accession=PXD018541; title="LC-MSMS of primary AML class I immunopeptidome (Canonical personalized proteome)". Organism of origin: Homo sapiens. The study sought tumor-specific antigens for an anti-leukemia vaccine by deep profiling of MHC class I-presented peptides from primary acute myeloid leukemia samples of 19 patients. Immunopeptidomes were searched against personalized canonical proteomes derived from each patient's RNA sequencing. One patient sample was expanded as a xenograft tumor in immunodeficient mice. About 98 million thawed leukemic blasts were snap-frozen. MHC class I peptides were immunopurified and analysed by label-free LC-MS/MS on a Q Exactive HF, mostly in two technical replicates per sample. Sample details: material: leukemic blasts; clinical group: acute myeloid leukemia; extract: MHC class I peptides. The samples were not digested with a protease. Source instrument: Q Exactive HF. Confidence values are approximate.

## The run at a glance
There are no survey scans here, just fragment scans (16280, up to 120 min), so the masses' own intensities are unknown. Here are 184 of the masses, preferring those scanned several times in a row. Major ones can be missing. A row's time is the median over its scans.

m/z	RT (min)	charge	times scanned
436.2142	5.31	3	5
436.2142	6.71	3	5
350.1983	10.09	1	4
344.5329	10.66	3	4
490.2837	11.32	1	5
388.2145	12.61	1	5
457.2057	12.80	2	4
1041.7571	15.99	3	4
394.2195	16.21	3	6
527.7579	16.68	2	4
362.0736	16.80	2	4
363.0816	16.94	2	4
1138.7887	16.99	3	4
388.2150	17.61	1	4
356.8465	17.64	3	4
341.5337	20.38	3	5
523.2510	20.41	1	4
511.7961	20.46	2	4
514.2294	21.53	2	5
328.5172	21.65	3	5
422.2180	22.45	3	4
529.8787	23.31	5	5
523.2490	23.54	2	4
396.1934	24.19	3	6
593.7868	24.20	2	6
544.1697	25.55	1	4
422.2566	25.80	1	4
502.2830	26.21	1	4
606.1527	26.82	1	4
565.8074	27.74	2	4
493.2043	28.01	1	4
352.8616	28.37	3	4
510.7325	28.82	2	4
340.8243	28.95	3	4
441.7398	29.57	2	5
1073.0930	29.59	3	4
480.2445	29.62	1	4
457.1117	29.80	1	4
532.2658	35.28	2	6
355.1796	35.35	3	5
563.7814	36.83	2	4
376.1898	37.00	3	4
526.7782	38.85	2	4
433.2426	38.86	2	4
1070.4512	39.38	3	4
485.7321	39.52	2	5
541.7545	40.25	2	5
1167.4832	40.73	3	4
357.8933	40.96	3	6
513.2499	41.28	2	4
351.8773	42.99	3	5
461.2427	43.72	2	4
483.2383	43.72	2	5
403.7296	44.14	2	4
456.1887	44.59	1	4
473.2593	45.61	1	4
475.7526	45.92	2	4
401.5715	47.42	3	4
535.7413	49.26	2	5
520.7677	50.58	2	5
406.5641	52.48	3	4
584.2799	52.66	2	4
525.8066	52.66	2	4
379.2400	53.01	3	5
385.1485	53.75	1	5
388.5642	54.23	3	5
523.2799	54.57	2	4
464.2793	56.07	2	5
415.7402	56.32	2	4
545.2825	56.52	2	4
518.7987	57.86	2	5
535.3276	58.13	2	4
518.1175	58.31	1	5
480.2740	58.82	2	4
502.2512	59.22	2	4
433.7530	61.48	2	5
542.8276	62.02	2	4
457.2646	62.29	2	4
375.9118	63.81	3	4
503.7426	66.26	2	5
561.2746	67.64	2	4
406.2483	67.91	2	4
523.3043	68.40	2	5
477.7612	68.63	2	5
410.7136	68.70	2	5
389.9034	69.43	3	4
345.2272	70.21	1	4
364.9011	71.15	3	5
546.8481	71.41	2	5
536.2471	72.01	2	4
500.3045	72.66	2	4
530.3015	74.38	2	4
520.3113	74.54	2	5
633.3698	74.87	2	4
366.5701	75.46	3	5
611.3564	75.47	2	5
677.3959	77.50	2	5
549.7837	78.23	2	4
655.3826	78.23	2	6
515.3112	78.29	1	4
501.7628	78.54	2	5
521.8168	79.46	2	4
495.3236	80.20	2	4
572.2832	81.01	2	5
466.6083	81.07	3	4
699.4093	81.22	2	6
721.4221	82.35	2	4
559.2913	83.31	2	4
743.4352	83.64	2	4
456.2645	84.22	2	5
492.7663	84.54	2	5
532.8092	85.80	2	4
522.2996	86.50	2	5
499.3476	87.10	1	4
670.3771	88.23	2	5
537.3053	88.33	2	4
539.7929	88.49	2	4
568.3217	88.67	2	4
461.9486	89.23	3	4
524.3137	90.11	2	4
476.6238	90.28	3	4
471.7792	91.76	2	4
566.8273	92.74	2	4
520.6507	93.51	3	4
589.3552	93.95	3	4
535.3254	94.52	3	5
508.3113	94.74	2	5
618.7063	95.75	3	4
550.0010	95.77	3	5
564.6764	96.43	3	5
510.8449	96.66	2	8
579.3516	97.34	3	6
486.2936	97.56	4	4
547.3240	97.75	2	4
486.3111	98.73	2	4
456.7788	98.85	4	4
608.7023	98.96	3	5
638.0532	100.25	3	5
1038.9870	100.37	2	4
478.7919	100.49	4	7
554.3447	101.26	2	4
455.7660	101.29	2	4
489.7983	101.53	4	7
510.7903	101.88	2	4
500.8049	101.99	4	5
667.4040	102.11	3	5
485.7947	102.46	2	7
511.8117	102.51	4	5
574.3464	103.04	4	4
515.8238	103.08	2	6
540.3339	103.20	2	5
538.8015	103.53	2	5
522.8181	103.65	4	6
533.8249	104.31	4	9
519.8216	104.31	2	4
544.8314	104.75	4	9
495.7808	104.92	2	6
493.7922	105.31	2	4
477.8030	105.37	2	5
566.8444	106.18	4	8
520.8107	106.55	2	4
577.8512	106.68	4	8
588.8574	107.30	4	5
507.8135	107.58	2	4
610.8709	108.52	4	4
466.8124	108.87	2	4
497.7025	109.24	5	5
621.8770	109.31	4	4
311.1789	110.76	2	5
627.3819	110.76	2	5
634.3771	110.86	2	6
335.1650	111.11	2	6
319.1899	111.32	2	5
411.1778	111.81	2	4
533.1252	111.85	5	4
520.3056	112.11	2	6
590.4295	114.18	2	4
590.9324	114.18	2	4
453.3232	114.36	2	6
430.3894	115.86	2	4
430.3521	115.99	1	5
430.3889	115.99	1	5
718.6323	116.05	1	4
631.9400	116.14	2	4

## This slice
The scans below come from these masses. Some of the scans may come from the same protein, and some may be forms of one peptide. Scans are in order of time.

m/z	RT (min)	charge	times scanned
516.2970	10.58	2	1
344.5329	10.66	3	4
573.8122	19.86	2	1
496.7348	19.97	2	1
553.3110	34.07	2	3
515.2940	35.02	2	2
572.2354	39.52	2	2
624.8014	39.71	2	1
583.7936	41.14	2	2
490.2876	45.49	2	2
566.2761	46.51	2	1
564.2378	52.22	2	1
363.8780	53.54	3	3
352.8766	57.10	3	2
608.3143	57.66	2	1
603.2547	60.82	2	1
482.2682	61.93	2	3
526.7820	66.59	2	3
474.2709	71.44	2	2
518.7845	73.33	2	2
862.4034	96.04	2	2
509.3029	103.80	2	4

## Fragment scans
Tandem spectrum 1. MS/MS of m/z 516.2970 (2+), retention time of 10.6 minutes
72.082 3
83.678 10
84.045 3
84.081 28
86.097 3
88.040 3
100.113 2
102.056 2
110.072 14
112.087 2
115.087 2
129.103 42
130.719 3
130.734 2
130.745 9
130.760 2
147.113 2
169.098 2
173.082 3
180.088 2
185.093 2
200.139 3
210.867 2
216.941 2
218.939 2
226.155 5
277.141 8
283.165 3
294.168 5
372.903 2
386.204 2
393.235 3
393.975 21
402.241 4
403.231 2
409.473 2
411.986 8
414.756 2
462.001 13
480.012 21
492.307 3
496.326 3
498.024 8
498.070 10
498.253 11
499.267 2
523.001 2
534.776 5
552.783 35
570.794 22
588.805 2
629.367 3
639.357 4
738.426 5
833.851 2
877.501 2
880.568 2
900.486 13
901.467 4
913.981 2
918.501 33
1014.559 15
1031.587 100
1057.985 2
Peptide call: HRVVHRDL [0.90]
Annotated peaks: [(1031.59, "precursor"), (110.07, "immonium H"), (900.49, "b7"), (277.14, "b2-NH3"), (738.43, "y6"), (294.17, "b2"), (639.36, "y5"), (72.08, "immonium V"), (86.10, "immonium L/I"), (629.37, "b5"), (393.24, "b3"), (492.31, "b4"), (88.04, "immonium D"), (877.50, "y7-NH3"), (403.23, "y3"), (386.20, "y3-NH3"), (112.09, "immonium R-NH3")]

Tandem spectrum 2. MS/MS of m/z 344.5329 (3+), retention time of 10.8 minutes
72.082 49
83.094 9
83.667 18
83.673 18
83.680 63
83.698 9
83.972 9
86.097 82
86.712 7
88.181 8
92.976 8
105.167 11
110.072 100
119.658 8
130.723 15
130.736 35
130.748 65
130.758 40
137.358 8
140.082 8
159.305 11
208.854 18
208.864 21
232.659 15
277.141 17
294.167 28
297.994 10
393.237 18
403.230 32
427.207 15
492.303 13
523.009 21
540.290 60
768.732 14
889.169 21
The same neutral mass as scan 1, at another charge and at about the same time. The peaks in common include scan 1's b2, b3, b4 and y3.
Peptide call: HRVVHRDL [0.98]
Annotated peaks: [(110.07, "immonium H"), (86.10, "immonium L/I"), (540.29, "y4"), (72.08, "immonium V"), (403.23, "y3"), (294.17, "b2"), (393.24, "b3"), (277.14, "b2-NH3"), (492.30, "b4")]

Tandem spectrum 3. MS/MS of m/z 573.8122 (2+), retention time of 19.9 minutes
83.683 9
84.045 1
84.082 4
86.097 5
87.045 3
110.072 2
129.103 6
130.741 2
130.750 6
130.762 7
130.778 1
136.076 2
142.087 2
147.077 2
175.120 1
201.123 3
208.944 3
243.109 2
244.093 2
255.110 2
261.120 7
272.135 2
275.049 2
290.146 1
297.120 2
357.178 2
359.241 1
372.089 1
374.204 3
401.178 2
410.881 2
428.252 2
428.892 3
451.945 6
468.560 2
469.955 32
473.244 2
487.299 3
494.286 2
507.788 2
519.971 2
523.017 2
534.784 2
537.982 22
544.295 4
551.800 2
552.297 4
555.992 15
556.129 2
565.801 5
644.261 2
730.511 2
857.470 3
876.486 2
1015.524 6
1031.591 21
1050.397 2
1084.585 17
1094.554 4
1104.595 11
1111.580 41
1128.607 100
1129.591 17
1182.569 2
Peptide call: DRTMRQRAL [0.90]
Annotated peaks: [(1031.59, "y8"), (1015.52, "b8"), (86.10, "immonium L/I"), (487.30, "y4"), (507.79, "y8-NH3(2+)"), (272.14, "b2"), (255.11, "b2-NH3"), (359.24, "y3"), (84.05, "immonium Q-NH3")]

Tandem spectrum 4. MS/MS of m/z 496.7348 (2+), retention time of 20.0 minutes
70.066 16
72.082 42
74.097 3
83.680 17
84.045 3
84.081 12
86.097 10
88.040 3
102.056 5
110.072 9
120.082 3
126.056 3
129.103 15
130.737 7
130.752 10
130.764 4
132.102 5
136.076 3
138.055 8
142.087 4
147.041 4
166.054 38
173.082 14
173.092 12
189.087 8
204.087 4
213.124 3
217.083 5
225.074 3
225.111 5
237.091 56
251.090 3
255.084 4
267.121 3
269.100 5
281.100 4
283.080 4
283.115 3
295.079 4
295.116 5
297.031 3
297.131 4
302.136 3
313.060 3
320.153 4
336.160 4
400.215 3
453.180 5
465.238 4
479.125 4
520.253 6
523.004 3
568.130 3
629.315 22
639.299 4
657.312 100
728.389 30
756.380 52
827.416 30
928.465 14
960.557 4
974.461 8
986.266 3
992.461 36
Peptide call: ERFSHVAM(ox) [0.98]
Annotated peaks: [(657.31, "b5"), (237.09, "y2"), (756.38, "b6"), (72.08, "immonium V"), (166.05, "y1"), (992.46, "precursor"), (728.39, "a6"), (827.42, "b7"), (629.32, "a5"), (173.09, "y2-CH4SO"), (110.07, "immonium H"), (520.25, "b4"), (102.06, "a1"), (336.16, "y3"), (320.15, "b5-H2O(2+)"), (639.30, "b5-H2O"), (84.05, "immonium E-H2O"), (120.08, "immonium F")]

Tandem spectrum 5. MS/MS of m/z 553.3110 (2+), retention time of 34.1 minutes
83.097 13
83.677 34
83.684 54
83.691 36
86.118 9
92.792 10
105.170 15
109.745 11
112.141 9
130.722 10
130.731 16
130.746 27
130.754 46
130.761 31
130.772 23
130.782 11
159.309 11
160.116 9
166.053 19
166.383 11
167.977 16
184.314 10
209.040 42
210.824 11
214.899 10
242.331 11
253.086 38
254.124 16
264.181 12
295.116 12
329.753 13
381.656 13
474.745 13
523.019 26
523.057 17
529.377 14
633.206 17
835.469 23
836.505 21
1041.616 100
Peptide call: NRLLRTVSM(ox) [0.90]
Annotated peaks: [(253.09, "y2"), (835.47, "y7"), (836.51, "b7-NH3"), (166.05, "y1"), (254.12, "b2-NH3")]

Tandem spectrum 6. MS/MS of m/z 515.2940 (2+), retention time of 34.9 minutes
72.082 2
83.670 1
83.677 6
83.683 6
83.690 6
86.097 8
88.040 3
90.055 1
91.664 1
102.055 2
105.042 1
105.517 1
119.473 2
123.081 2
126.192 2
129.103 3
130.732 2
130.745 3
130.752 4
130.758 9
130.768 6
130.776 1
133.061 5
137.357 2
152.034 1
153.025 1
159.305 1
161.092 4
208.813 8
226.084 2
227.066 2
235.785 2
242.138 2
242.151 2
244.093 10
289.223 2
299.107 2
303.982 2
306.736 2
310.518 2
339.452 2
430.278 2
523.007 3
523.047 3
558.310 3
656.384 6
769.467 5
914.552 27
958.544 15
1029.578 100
Peptide call: DQLSRRLAA [0.99]
Annotated peaks: [(1029.58, "precursor"), (914.55, "y8"), (244.09, "b2"), (86.10, "immonium L/I"), (656.38, "y6-NH3"), (769.47, "y7-NH3"), (161.09, "y2"), (88.04, "a1"), (430.28, "y4"), (227.07, "b2-NH3"), (226.08, "b2-H2O"), (90.06, "y1")]

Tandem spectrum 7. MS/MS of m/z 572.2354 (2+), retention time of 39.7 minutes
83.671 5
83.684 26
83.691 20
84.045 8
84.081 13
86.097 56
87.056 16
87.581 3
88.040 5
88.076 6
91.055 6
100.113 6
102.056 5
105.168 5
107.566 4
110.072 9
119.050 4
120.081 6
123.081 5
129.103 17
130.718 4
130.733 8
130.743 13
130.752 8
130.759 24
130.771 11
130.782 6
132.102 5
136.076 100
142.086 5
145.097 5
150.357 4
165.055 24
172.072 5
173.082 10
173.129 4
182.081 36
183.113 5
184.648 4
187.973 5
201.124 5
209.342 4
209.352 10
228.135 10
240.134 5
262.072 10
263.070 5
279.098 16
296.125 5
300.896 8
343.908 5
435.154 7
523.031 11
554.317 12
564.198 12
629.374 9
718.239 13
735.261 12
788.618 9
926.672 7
Peptide call: ATDM(ox)EGNLNY [0.99]
Annotated peaks: [(136.08, "immonium Y"), (86.10, "immonium L/I"), (182.08, "y1"), (279.10, "y2-NH3"), (87.06, "immonium N"), (718.24, "b7-NH3"), (735.26, "b7"), (564.20, "b5"), (84.05, "immonium E-H2O"), (435.15, "b4"), (296.13, "y2"), (88.04, "immonium D"), (145.10, "a2"), (102.06, "immonium E")]

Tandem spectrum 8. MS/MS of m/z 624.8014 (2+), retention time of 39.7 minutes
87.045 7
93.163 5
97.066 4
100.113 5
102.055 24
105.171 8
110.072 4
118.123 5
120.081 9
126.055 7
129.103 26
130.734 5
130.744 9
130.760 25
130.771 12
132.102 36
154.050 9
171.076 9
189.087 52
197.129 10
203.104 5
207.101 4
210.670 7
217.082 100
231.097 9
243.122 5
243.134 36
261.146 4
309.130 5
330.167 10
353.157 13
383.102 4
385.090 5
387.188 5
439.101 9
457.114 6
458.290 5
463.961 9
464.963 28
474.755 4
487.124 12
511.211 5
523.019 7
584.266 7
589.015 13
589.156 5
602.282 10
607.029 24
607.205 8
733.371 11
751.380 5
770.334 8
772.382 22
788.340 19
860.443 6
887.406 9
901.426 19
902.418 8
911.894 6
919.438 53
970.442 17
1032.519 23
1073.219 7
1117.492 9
Peptide call: SEIGEKQDTEL [0.99]
Annotated peaks: [(217.08, "b2"), (919.44, "y8"), (189.09, "a2"), (243.13, "y2-H2O"), (132.10, "y1"), (102.06, "immonium E"), (1032.52, "y9"), (772.38, "b7"), (901.43, "y8-H2O"), (970.44, "b9-H2O"), (733.37, "y6"), (330.17, "b3"), (231.10, "internal-TE"), (887.41, "b8"), (1117.49, "b10"), (902.42, "y8-NH3"), (203.10, "internal-TE-CO"), (387.19, "b4"), (261.15, "y2")]

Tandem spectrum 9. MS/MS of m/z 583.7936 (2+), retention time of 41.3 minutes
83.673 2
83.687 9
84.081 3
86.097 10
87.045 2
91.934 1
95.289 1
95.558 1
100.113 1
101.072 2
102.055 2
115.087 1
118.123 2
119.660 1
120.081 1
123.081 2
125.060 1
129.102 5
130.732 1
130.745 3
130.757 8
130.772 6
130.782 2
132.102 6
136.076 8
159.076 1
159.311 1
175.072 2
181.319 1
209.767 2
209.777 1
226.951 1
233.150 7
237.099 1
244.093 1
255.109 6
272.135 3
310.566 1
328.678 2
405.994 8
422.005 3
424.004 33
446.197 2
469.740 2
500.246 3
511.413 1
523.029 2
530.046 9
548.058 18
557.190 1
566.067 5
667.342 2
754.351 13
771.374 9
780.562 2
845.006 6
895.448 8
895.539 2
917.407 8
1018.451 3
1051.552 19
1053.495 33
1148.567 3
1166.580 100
Peptide call: DRVERDYTI [0.99]
Annotated peaks: [(1166.58, "precursor"), (1051.55, "y8"), (754.35, "b6-NH3"), (86.10, "immonium L/I"), (771.37, "b6"), (136.08, "immonium Y"), (895.45, "y7"), (917.41, "b7-NH3"), (233.15, "y2"), (132.10, "y1"), (255.11, "b2-NH3"), (272.14, "b2"), (500.25, "b4"), (1018.45, "b8-NH3"), (328.68, "b5(2+)"), (667.34, "y5"), (102.06, "immonium E")]

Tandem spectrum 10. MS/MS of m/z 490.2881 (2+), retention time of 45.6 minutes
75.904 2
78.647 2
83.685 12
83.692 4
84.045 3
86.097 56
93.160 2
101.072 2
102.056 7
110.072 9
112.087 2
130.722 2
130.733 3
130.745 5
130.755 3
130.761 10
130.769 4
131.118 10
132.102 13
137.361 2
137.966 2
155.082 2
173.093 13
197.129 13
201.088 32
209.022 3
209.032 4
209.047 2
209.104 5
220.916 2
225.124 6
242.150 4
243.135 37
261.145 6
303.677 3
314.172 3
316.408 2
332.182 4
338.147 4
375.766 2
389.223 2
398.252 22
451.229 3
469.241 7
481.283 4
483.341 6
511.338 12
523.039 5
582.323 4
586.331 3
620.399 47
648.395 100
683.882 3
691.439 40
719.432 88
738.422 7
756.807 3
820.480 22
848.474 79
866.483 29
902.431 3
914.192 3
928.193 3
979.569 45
Peptide call: LQRIHAEI [0.99]
Annotated peaks: [(648.40, "b5"), (719.43, "b6"), (848.47, "b7"), (86.10, "immonium L/I"), (620.40, "a5"), (979.57, "precursor"), (691.44, "a6"), (243.14, "y2-H2O"), (201.09, "internal-AE"), (866.48, "y7"), (820.48, "a7"), (398.25, "b3"), (132.10, "y1"), (173.09, "internal-AE-CO"), (511.34, "b4"), (110.07, "immonium H"), (102.06, "immonium E"), (738.42, "y6"), (469.24, "y4"), (483.34, "a4"), (225.12, "b2-NH3"), (261.15, "y2"), (209.10, "internal-HA"), (332.18, "y3"), (242.15, "b2"), (481.28, "precursor-H2O(2+)"), (582.32, "y5"), (338.15, "internal-HAE"), (451.23, "y4-H2O"), (84.05, "immonium E-H2O"), (314.17, "y3-H2O"), (101.07, "immonium Q"), (112.09, "immonium R-NH3")]

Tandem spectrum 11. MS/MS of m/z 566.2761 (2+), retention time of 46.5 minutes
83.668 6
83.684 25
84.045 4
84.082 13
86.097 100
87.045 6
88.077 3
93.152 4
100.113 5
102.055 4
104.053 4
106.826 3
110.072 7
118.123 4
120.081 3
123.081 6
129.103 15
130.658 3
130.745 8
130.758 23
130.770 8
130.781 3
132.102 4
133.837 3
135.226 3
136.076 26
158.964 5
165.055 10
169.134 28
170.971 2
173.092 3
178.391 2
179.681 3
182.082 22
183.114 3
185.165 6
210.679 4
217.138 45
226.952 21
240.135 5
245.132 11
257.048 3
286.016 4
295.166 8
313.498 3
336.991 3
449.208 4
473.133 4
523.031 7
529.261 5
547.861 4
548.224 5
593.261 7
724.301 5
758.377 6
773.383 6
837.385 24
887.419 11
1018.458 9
Peptide call: IMEKSTM(ox)LY [0.98]
Annotated peaks: [(86.10, "immonium L/I"), (217.14, "a2"), (136.08, "immonium Y"), (837.39, "b7"), (182.08, "y1"), (84.08, "immonium K-NH3"), (245.13, "b2"), (887.42, "y7"), (1018.46, "y8"), (295.17, "y2"), (758.38, "y6"), (773.38, "b7-CH4SO"), (449.21, "internal-STM(ox)L"), (104.05, "immonium M"), (84.05, "immonium E-H2O"), (102.06, "immonium E")]

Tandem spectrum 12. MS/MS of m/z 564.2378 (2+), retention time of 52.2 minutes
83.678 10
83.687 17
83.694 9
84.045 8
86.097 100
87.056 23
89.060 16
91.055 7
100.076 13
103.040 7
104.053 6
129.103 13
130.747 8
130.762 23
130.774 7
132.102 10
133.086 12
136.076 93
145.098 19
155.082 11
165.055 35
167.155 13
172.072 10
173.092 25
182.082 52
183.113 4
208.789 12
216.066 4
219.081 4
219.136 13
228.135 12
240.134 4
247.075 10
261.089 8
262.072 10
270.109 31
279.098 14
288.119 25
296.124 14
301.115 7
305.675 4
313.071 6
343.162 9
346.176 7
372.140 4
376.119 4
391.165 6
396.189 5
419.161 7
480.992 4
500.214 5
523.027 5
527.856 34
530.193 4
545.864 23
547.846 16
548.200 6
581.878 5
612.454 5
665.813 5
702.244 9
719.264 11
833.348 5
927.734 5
Relative to scan 7, this peptide measures about 16.00 Da lighter. Recurring here: scan 7's y1 and y2. Moved by the same mass: scan 7's b4 to 419.16, b5 to 548.20, b7 to 719.26.
Peptide call: ATDMEGNLNY [0.99]
Annotated peaks: [(86.10, "immonium L/I"), (136.08, "immonium Y"), (182.08, "y1"), (270.11, "b3-H2O"), (288.12, "b3"), (173.09, "b2"), (87.06, "immonium N"), (145.10, "a2"), (279.10, "y2-NH3"), (296.12, "y2"), (228.14, "internal-NL"), (155.08, "b2-H2O"), (719.26, "b7"), (172.07, "internal-GN"), (247.08, "internal-DM"), (702.24, "b7-NH3"), (84.05, "immonium E-H2O"), (261.09, "internal-ME"), (419.16, "b4"), (301.12, "internal-EGN"), (548.20, "b5"), (104.05, "immonium M"), (391.17, "a4"), (530.19, "b5-H2O"), (219.08, "internal-DM-CO"), (376.12, "internal-DME")]

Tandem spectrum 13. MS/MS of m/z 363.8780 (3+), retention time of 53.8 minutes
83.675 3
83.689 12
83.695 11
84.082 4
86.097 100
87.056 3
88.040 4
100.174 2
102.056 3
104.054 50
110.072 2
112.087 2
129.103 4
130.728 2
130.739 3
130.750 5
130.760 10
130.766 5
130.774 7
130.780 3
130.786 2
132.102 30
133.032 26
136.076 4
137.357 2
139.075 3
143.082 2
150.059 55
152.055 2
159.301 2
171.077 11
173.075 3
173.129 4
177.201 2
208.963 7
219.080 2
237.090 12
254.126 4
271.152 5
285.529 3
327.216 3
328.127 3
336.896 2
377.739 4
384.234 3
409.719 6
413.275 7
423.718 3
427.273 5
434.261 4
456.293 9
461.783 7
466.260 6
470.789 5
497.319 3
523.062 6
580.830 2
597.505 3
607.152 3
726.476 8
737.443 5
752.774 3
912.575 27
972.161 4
Peptide call: NRLLRTVSM [0.99]
Annotated peaks: [(86.10, "immonium L/I"), (150.06, "y1"), (104.05, "immonium M"), (237.09, "y2"), (461.78, "b8-H2O(2+)"), (470.79, "b8(2+)"), (737.44, "b6-NH3"), (271.15, "b2"), (427.27, "b7(2+)"), (254.13, "b2-NH3"), (377.74, "b6(2+)"), (384.23, "b3"), (497.32, "b4"), (87.06, "a1"), (327.22, "b5(2+)"), (219.08, "y2-H2O"), (112.09, "immonium R-NH3")]

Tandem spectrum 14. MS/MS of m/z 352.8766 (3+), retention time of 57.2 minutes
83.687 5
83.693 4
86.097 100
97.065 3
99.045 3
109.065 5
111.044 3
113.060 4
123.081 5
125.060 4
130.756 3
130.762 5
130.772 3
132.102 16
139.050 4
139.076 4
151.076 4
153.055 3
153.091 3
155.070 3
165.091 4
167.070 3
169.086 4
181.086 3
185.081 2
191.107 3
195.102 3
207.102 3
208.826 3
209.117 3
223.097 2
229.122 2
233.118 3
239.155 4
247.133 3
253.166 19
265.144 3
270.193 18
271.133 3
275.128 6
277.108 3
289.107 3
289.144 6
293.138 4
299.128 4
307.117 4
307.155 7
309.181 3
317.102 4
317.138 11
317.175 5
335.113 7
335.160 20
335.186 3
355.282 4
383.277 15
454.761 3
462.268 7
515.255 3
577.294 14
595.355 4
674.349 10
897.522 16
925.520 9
Peptide call: LRLPDRSSL [0.99]
Annotated peaks: [(86.10, "immonium L/I"), (253.17, "b2-NH3"), (270.19, "b2"), (897.52, "a8"), (132.10, "y1"), (383.28, "b3"), (577.29, "y5"), (674.35, "y6"), (925.52, "b8"), (462.27, "y4"), (355.28, "a3"), (595.36, "b5")]

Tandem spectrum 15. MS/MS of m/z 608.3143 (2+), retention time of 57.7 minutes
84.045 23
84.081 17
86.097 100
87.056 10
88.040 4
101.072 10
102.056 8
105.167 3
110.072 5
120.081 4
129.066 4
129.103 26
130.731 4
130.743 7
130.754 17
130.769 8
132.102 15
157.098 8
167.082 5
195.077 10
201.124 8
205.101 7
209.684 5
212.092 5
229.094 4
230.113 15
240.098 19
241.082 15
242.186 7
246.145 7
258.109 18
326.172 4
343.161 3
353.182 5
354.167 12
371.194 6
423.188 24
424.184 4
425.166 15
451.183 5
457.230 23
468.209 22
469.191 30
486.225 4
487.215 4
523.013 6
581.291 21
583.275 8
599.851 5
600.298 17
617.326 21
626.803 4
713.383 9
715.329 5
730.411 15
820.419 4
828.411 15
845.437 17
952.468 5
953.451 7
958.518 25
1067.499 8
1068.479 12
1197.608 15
Peptide call: QELDLKENNL [0.99]
Annotated peaks: [(86.10, "immonium L/I"), (469.19, "b4-NH3"), (958.52, "y8"), (84.05, "immonium E-H2O"), (468.21, "b4-H2O"), (617.33, "y5"), (581.29, "b5-H2O"), (240.10, "b2-H2O"), (258.11, "b2"), (845.44, "y7"), (84.08, "immonium K-NH3"), (600.30, "y5-NH3"), (241.08, "b2-NH3"), (132.10, "y1"), (730.41, "y6"), (230.11, "a2"), (828.41, "y7-NH3"), (354.17, "b3-NH3"), (87.06, "immonium N"), (101.07, "a1"), (713.38, "y6-NH3"), (1067.50, "b9-NH3"), (102.06, "immonium E"), (953.45, "b8-NH3"), (246.15, "y2"), (242.19, "internal-LK"), (371.19, "b3"), (952.47, "b8-H2O"), (353.18, "b3-H2O"), (486.23, "b4"), (88.04, "immonium D"), (229.09, "internal-NN"), (343.16, "y3-NH3")]

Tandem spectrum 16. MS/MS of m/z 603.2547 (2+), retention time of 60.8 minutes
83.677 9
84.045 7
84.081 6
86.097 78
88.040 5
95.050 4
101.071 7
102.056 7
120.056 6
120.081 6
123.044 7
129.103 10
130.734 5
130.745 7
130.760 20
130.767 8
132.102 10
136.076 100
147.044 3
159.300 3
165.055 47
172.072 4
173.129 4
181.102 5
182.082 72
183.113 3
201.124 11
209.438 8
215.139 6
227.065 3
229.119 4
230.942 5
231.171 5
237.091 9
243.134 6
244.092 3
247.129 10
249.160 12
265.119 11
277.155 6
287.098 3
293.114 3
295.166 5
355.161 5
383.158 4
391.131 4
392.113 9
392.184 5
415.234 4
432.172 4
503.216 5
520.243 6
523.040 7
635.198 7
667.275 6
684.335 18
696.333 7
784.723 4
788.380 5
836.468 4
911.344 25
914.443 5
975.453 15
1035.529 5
Peptide call: YLDQM(ox)EDLY [0.99]
Annotated peaks: [(136.08, "immonium Y"), (86.10, "immonium L/I"), (182.08, "y1"), (911.34, "b7"), (249.16, "a2"), (201.12, "internal-LD-CO"), (392.11, "internal-M(ox)ED"), (84.05, "immonium E-H2O"), (101.07, "immonium Q"), (102.06, "immonium E"), (277.16, "b2"), (667.28, "b5"), (520.24, "b4"), (392.18, "b3"), (88.04, "immonium D"), (295.17, "y2"), (503.22, "b4-NH3"), (391.13, "internal-DQM(ox)"), (229.12, "internal-LD"), (244.09, "internal-DQ")]

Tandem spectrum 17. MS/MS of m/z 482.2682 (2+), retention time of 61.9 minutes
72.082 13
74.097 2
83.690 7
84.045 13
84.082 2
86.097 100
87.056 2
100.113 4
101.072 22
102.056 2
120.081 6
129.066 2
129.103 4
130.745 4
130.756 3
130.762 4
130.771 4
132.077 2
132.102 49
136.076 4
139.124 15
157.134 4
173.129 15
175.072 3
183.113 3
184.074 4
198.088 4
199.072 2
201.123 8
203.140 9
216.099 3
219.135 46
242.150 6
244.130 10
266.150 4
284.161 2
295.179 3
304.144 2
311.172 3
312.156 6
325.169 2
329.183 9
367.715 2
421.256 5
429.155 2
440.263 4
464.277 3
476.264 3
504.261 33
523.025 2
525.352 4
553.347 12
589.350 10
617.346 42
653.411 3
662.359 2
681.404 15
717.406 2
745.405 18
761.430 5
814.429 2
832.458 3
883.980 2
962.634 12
Peptide call: M(ox)RTVIQSL [0.99]
Annotated peaks: [(86.10, "immonium L/I"), (132.10, "y1"), (219.14, "y2"), (617.35, "b5"), (504.26, "b4"), (101.07, "immonium Q"), (745.41, "b6"), (681.40, "b6-CH4SO"), (72.08, "immonium V"), (84.05, "immonium Q-NH3"), (553.35, "b5-CH4SO"), (589.35, "a5"), (329.18, "y3-H2O"), (201.12, "y2-H2O"), (242.15, "internal-IQ"), (198.09, "internal-QS-H2O"), (440.26, "b4-CH4SO"), (216.10, "internal-QS"), (476.26, "a4"), (717.41, "a6"), (304.14, "b2"), (814.43, "b7-H2O")]

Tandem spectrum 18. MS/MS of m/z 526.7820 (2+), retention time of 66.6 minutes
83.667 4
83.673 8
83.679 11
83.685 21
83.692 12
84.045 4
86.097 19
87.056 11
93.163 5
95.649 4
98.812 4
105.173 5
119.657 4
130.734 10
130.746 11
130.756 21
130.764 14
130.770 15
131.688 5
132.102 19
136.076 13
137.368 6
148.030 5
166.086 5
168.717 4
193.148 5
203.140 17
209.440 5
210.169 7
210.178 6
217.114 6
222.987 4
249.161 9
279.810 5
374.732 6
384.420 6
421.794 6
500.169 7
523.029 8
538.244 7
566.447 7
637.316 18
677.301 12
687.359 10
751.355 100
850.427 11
Peptide call: M(ox)RYAVNVAL [0.99]
Annotated peaks: [(751.36, "b6"), (132.10, "y1"), (86.10, "immonium L/I"), (637.32, "b5"), (203.14, "y2"), (136.08, "immonium Y"), (850.43, "b7"), (87.06, "immonium N"), (687.36, "b6-CH4SO"), (538.24, "b4")]

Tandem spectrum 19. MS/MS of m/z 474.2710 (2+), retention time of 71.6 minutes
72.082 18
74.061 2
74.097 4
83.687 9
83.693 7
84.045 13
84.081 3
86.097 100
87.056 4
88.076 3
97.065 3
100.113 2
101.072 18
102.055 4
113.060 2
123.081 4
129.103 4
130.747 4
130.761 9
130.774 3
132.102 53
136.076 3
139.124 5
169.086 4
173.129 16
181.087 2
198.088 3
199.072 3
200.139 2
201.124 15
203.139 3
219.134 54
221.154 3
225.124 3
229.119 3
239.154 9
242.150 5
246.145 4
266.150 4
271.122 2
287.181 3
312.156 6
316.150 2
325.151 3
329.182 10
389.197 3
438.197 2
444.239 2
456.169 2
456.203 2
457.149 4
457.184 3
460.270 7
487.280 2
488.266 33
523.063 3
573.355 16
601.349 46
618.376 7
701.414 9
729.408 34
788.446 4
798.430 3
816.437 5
Against scan 17, this peptide measures about 15.99 Da lighter. The peaks in common include scan 17's y1 and y2. Moved by the same mass: scan 17's b4 to 488.27, b5 to 601.35, b6 to 729.41.
Peptide call: MRTVIQSL [0.98]
Annotated peaks: [(86.10, "immonium L/I"), (219.13, "y2"), (132.10, "y1"), (601.35, "b5"), (729.41, "b6"), (488.27, "b4"), (101.07, "immonium Q"), (72.08, "immonium V"), (573.36, "a5"), (201.12, "y2-H2O"), (84.05, "immonium Q-NH3"), (329.18, "y3-H2O"), (701.41, "a6"), (460.27, "a4"), (242.15, "internal-IQ"), (816.44, "b7"), (788.45, "a7"), (798.43, "b7-H2O"), (389.20, "b3"), (74.06, "immonium T"), (271.12, "b2-NH3")]

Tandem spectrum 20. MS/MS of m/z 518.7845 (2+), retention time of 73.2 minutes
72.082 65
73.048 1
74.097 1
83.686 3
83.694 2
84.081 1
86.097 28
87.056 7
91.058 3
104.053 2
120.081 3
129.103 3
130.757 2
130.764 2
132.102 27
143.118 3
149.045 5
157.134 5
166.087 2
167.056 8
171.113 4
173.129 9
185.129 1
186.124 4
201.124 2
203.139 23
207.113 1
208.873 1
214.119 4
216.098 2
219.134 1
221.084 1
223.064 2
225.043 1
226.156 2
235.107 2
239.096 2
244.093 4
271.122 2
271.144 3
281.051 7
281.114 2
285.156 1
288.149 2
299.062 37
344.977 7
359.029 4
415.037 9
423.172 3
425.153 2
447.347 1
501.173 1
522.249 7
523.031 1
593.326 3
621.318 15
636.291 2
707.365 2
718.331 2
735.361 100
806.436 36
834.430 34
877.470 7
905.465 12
Against scan 18, the neutral mass is about 16.00 Da lighter. Shared peaks include that scan's y1 and y2. Moved by the same mass: scan 18's b4 to 522.25, b5 to 621.32, b6 to 735.36, b7 to 834.43.
Peptide call: MRYAVNVAL [0.99]
Annotated peaks: [(735.36, "b6"), (72.08, "immonium V"), (806.44, "a7"), (834.43, "b7"), (86.10, "immonium L/I"), (132.10, "y1"), (203.14, "y2"), (621.32, "b5"), (905.47, "b8"), (87.06, "immonium N"), (522.25, "b4"), (877.47, "a8"), (214.12, "internal-VN"), (186.12, "internal-VN-CO"), (171.11, "internal-AV"), (593.33, "a5"), (143.12, "internal-AV-CO"), (707.37, "a6"), (718.33, "b6-NH3"), (235.11, "internal-YA"), (288.15, "b2"), (271.12, "b2-NH3"), (104.05, "immonium M"), (207.11, "internal-YA-CO"), (185.13, "y2-H2O"), (285.16, "internal-AVN")]

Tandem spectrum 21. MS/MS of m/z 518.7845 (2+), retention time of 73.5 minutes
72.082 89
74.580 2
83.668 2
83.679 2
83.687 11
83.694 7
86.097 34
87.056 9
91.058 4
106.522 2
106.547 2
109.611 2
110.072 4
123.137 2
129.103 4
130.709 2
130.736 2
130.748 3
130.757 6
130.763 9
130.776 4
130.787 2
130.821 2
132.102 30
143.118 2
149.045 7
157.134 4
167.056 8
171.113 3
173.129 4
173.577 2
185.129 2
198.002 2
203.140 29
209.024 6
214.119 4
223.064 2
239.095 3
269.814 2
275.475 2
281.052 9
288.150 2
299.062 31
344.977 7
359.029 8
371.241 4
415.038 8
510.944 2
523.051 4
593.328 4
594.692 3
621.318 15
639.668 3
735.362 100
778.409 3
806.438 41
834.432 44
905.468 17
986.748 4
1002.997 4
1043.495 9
Same precursor as scan 20 and at about the same time. Recurring here: scan 20's b2, b5, b6, b7, b8, y1 and y2.
Peptide call: MRYAVNVAL [0.99]
Annotated peaks: [(735.36, "b6"), (72.08, "immonium V"), (834.43, "b7"), (806.44, "a7"), (86.10, "immonium L/I"), (132.10, "y1"), (203.14, "y2"), (905.47, "b8"), (621.32, "b5"), (87.06, "immonium N"), (593.33, "a5"), (214.12, "internal-VN"), (171.11, "internal-AV"), (288.15, "b2"), (143.12, "internal-AV-CO"), (185.13, "y2-H2O")]

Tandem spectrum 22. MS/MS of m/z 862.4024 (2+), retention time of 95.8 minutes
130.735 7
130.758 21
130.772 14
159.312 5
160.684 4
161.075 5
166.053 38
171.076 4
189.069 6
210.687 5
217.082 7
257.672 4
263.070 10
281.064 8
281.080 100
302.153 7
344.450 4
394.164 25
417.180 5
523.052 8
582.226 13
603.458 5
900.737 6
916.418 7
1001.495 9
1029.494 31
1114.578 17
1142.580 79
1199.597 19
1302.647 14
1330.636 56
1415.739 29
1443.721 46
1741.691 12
Peptide call: (ac)-SNTQAERSIIGMIDM(ox) [0.99]
Annotated peaks: [(281.08, "y2"), (1142.58, "b10"), (1330.64, "b12"), (1443.72, "b13"), (166.05, "y1"), (1029.49, "b9"), (1415.74, "a13"), (394.16, "y3"), (1199.60, "b11"), (1114.58, "a10"), (1302.65, "a12"), (582.23, "y5"), (263.07, "y2-H2O"), (1001.50, "a9"), (302.15, "internal-IGM"), (916.42, "b8"), (217.08, "y2-CH4SO"), (189.07, "internal-GM"), (161.08, "internal-GM-CO"), (417.18, "internal-GMID")]

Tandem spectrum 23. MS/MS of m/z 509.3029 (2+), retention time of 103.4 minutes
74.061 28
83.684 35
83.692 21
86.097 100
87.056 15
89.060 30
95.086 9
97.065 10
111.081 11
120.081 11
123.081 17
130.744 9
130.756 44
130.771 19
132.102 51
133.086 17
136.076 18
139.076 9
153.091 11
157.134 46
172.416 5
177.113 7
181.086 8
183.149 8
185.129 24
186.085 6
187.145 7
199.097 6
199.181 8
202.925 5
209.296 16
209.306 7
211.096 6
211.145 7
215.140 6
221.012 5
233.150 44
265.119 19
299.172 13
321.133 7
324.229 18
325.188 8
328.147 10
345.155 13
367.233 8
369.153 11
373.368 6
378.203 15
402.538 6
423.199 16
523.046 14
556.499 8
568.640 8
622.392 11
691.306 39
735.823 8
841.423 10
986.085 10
Peptide call: ALNPLIYTL [0.50] or ALNPILYTL [0.50]
I/L variants: identical fragment masses.
Annotated peaks under the best match: [(86.10, "immonium L/I"), (132.10, "y1"), (157.13, "a2"), (233.15, "y2"), (74.06, "immonium T"), (185.13, "b2"), (136.08, "immonium Y"), (324.23, "internal-PLI"), (87.06, "immonium N"), (378.20, "y3-H2O"), (299.17, "b3"), (622.39, "b6"), (325.19, "internal-LNP"), (215.14, "y2-H2O")]

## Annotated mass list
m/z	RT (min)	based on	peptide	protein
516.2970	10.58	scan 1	HRVVHRDL	CDK6
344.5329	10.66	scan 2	HRVVHRDL	CDK6
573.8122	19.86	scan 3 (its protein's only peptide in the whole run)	DRTMRQRAL	PNP (rests on one peptide)
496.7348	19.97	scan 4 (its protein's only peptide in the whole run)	ERFSHVAM(ox)	CNOT9 (rests on one peptide)
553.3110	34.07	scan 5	NRLLRTVSM(ox)	FAR2
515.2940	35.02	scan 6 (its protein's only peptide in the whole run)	DQLSRRLAA	CHMP1A (rests on one peptide)
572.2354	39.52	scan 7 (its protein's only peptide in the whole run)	ATDM(ox)EGNLNY	CDH4 (rests on one peptide)
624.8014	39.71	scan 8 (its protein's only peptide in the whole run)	SEIGEKQDTEL	CEP170 (rests on one peptide)
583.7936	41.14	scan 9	DRVERDYTI	SDK2
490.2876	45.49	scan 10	LQRIHAEI	PSIP1
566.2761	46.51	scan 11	IMEKSTM(ox)LY	PSIP1
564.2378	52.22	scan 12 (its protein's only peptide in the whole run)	ATDMEGNLNY	CDH4 (rests on one peptide)
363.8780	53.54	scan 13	NRLLRTVSM	FAR2
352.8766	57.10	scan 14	LRLPDRSSL	PCNT
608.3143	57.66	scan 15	QELDLKENNL	LRRC8C
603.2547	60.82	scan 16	YLDQM(ox)EDLY	GET3
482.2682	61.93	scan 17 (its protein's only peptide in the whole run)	M(ox)RTVIQSL	SYMPK (rests on one peptide)
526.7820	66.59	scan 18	M(ox)RYAVNVAL	FANCI
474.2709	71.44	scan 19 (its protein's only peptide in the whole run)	MRTVIQSL	SYMPK (rests on one peptide)
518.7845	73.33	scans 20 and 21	MRYAVNVAL	FANCI
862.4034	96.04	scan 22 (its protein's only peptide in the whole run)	(ac)-SNTQAERSIIGMIDM(ox)	S100A7A (or a close relative) (rests on one peptide)
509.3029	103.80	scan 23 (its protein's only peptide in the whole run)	ALNPLIYTL (I or L uncertain)	OR2C3 (or a close relative) (rests on one peptide)

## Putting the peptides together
- Scans 10 and 11: 2 peptides of PC4 and SFRS1-interacting protein (PSIP1, O75475). These scans cover residues 352-359 and 412-420 of its 530 residues.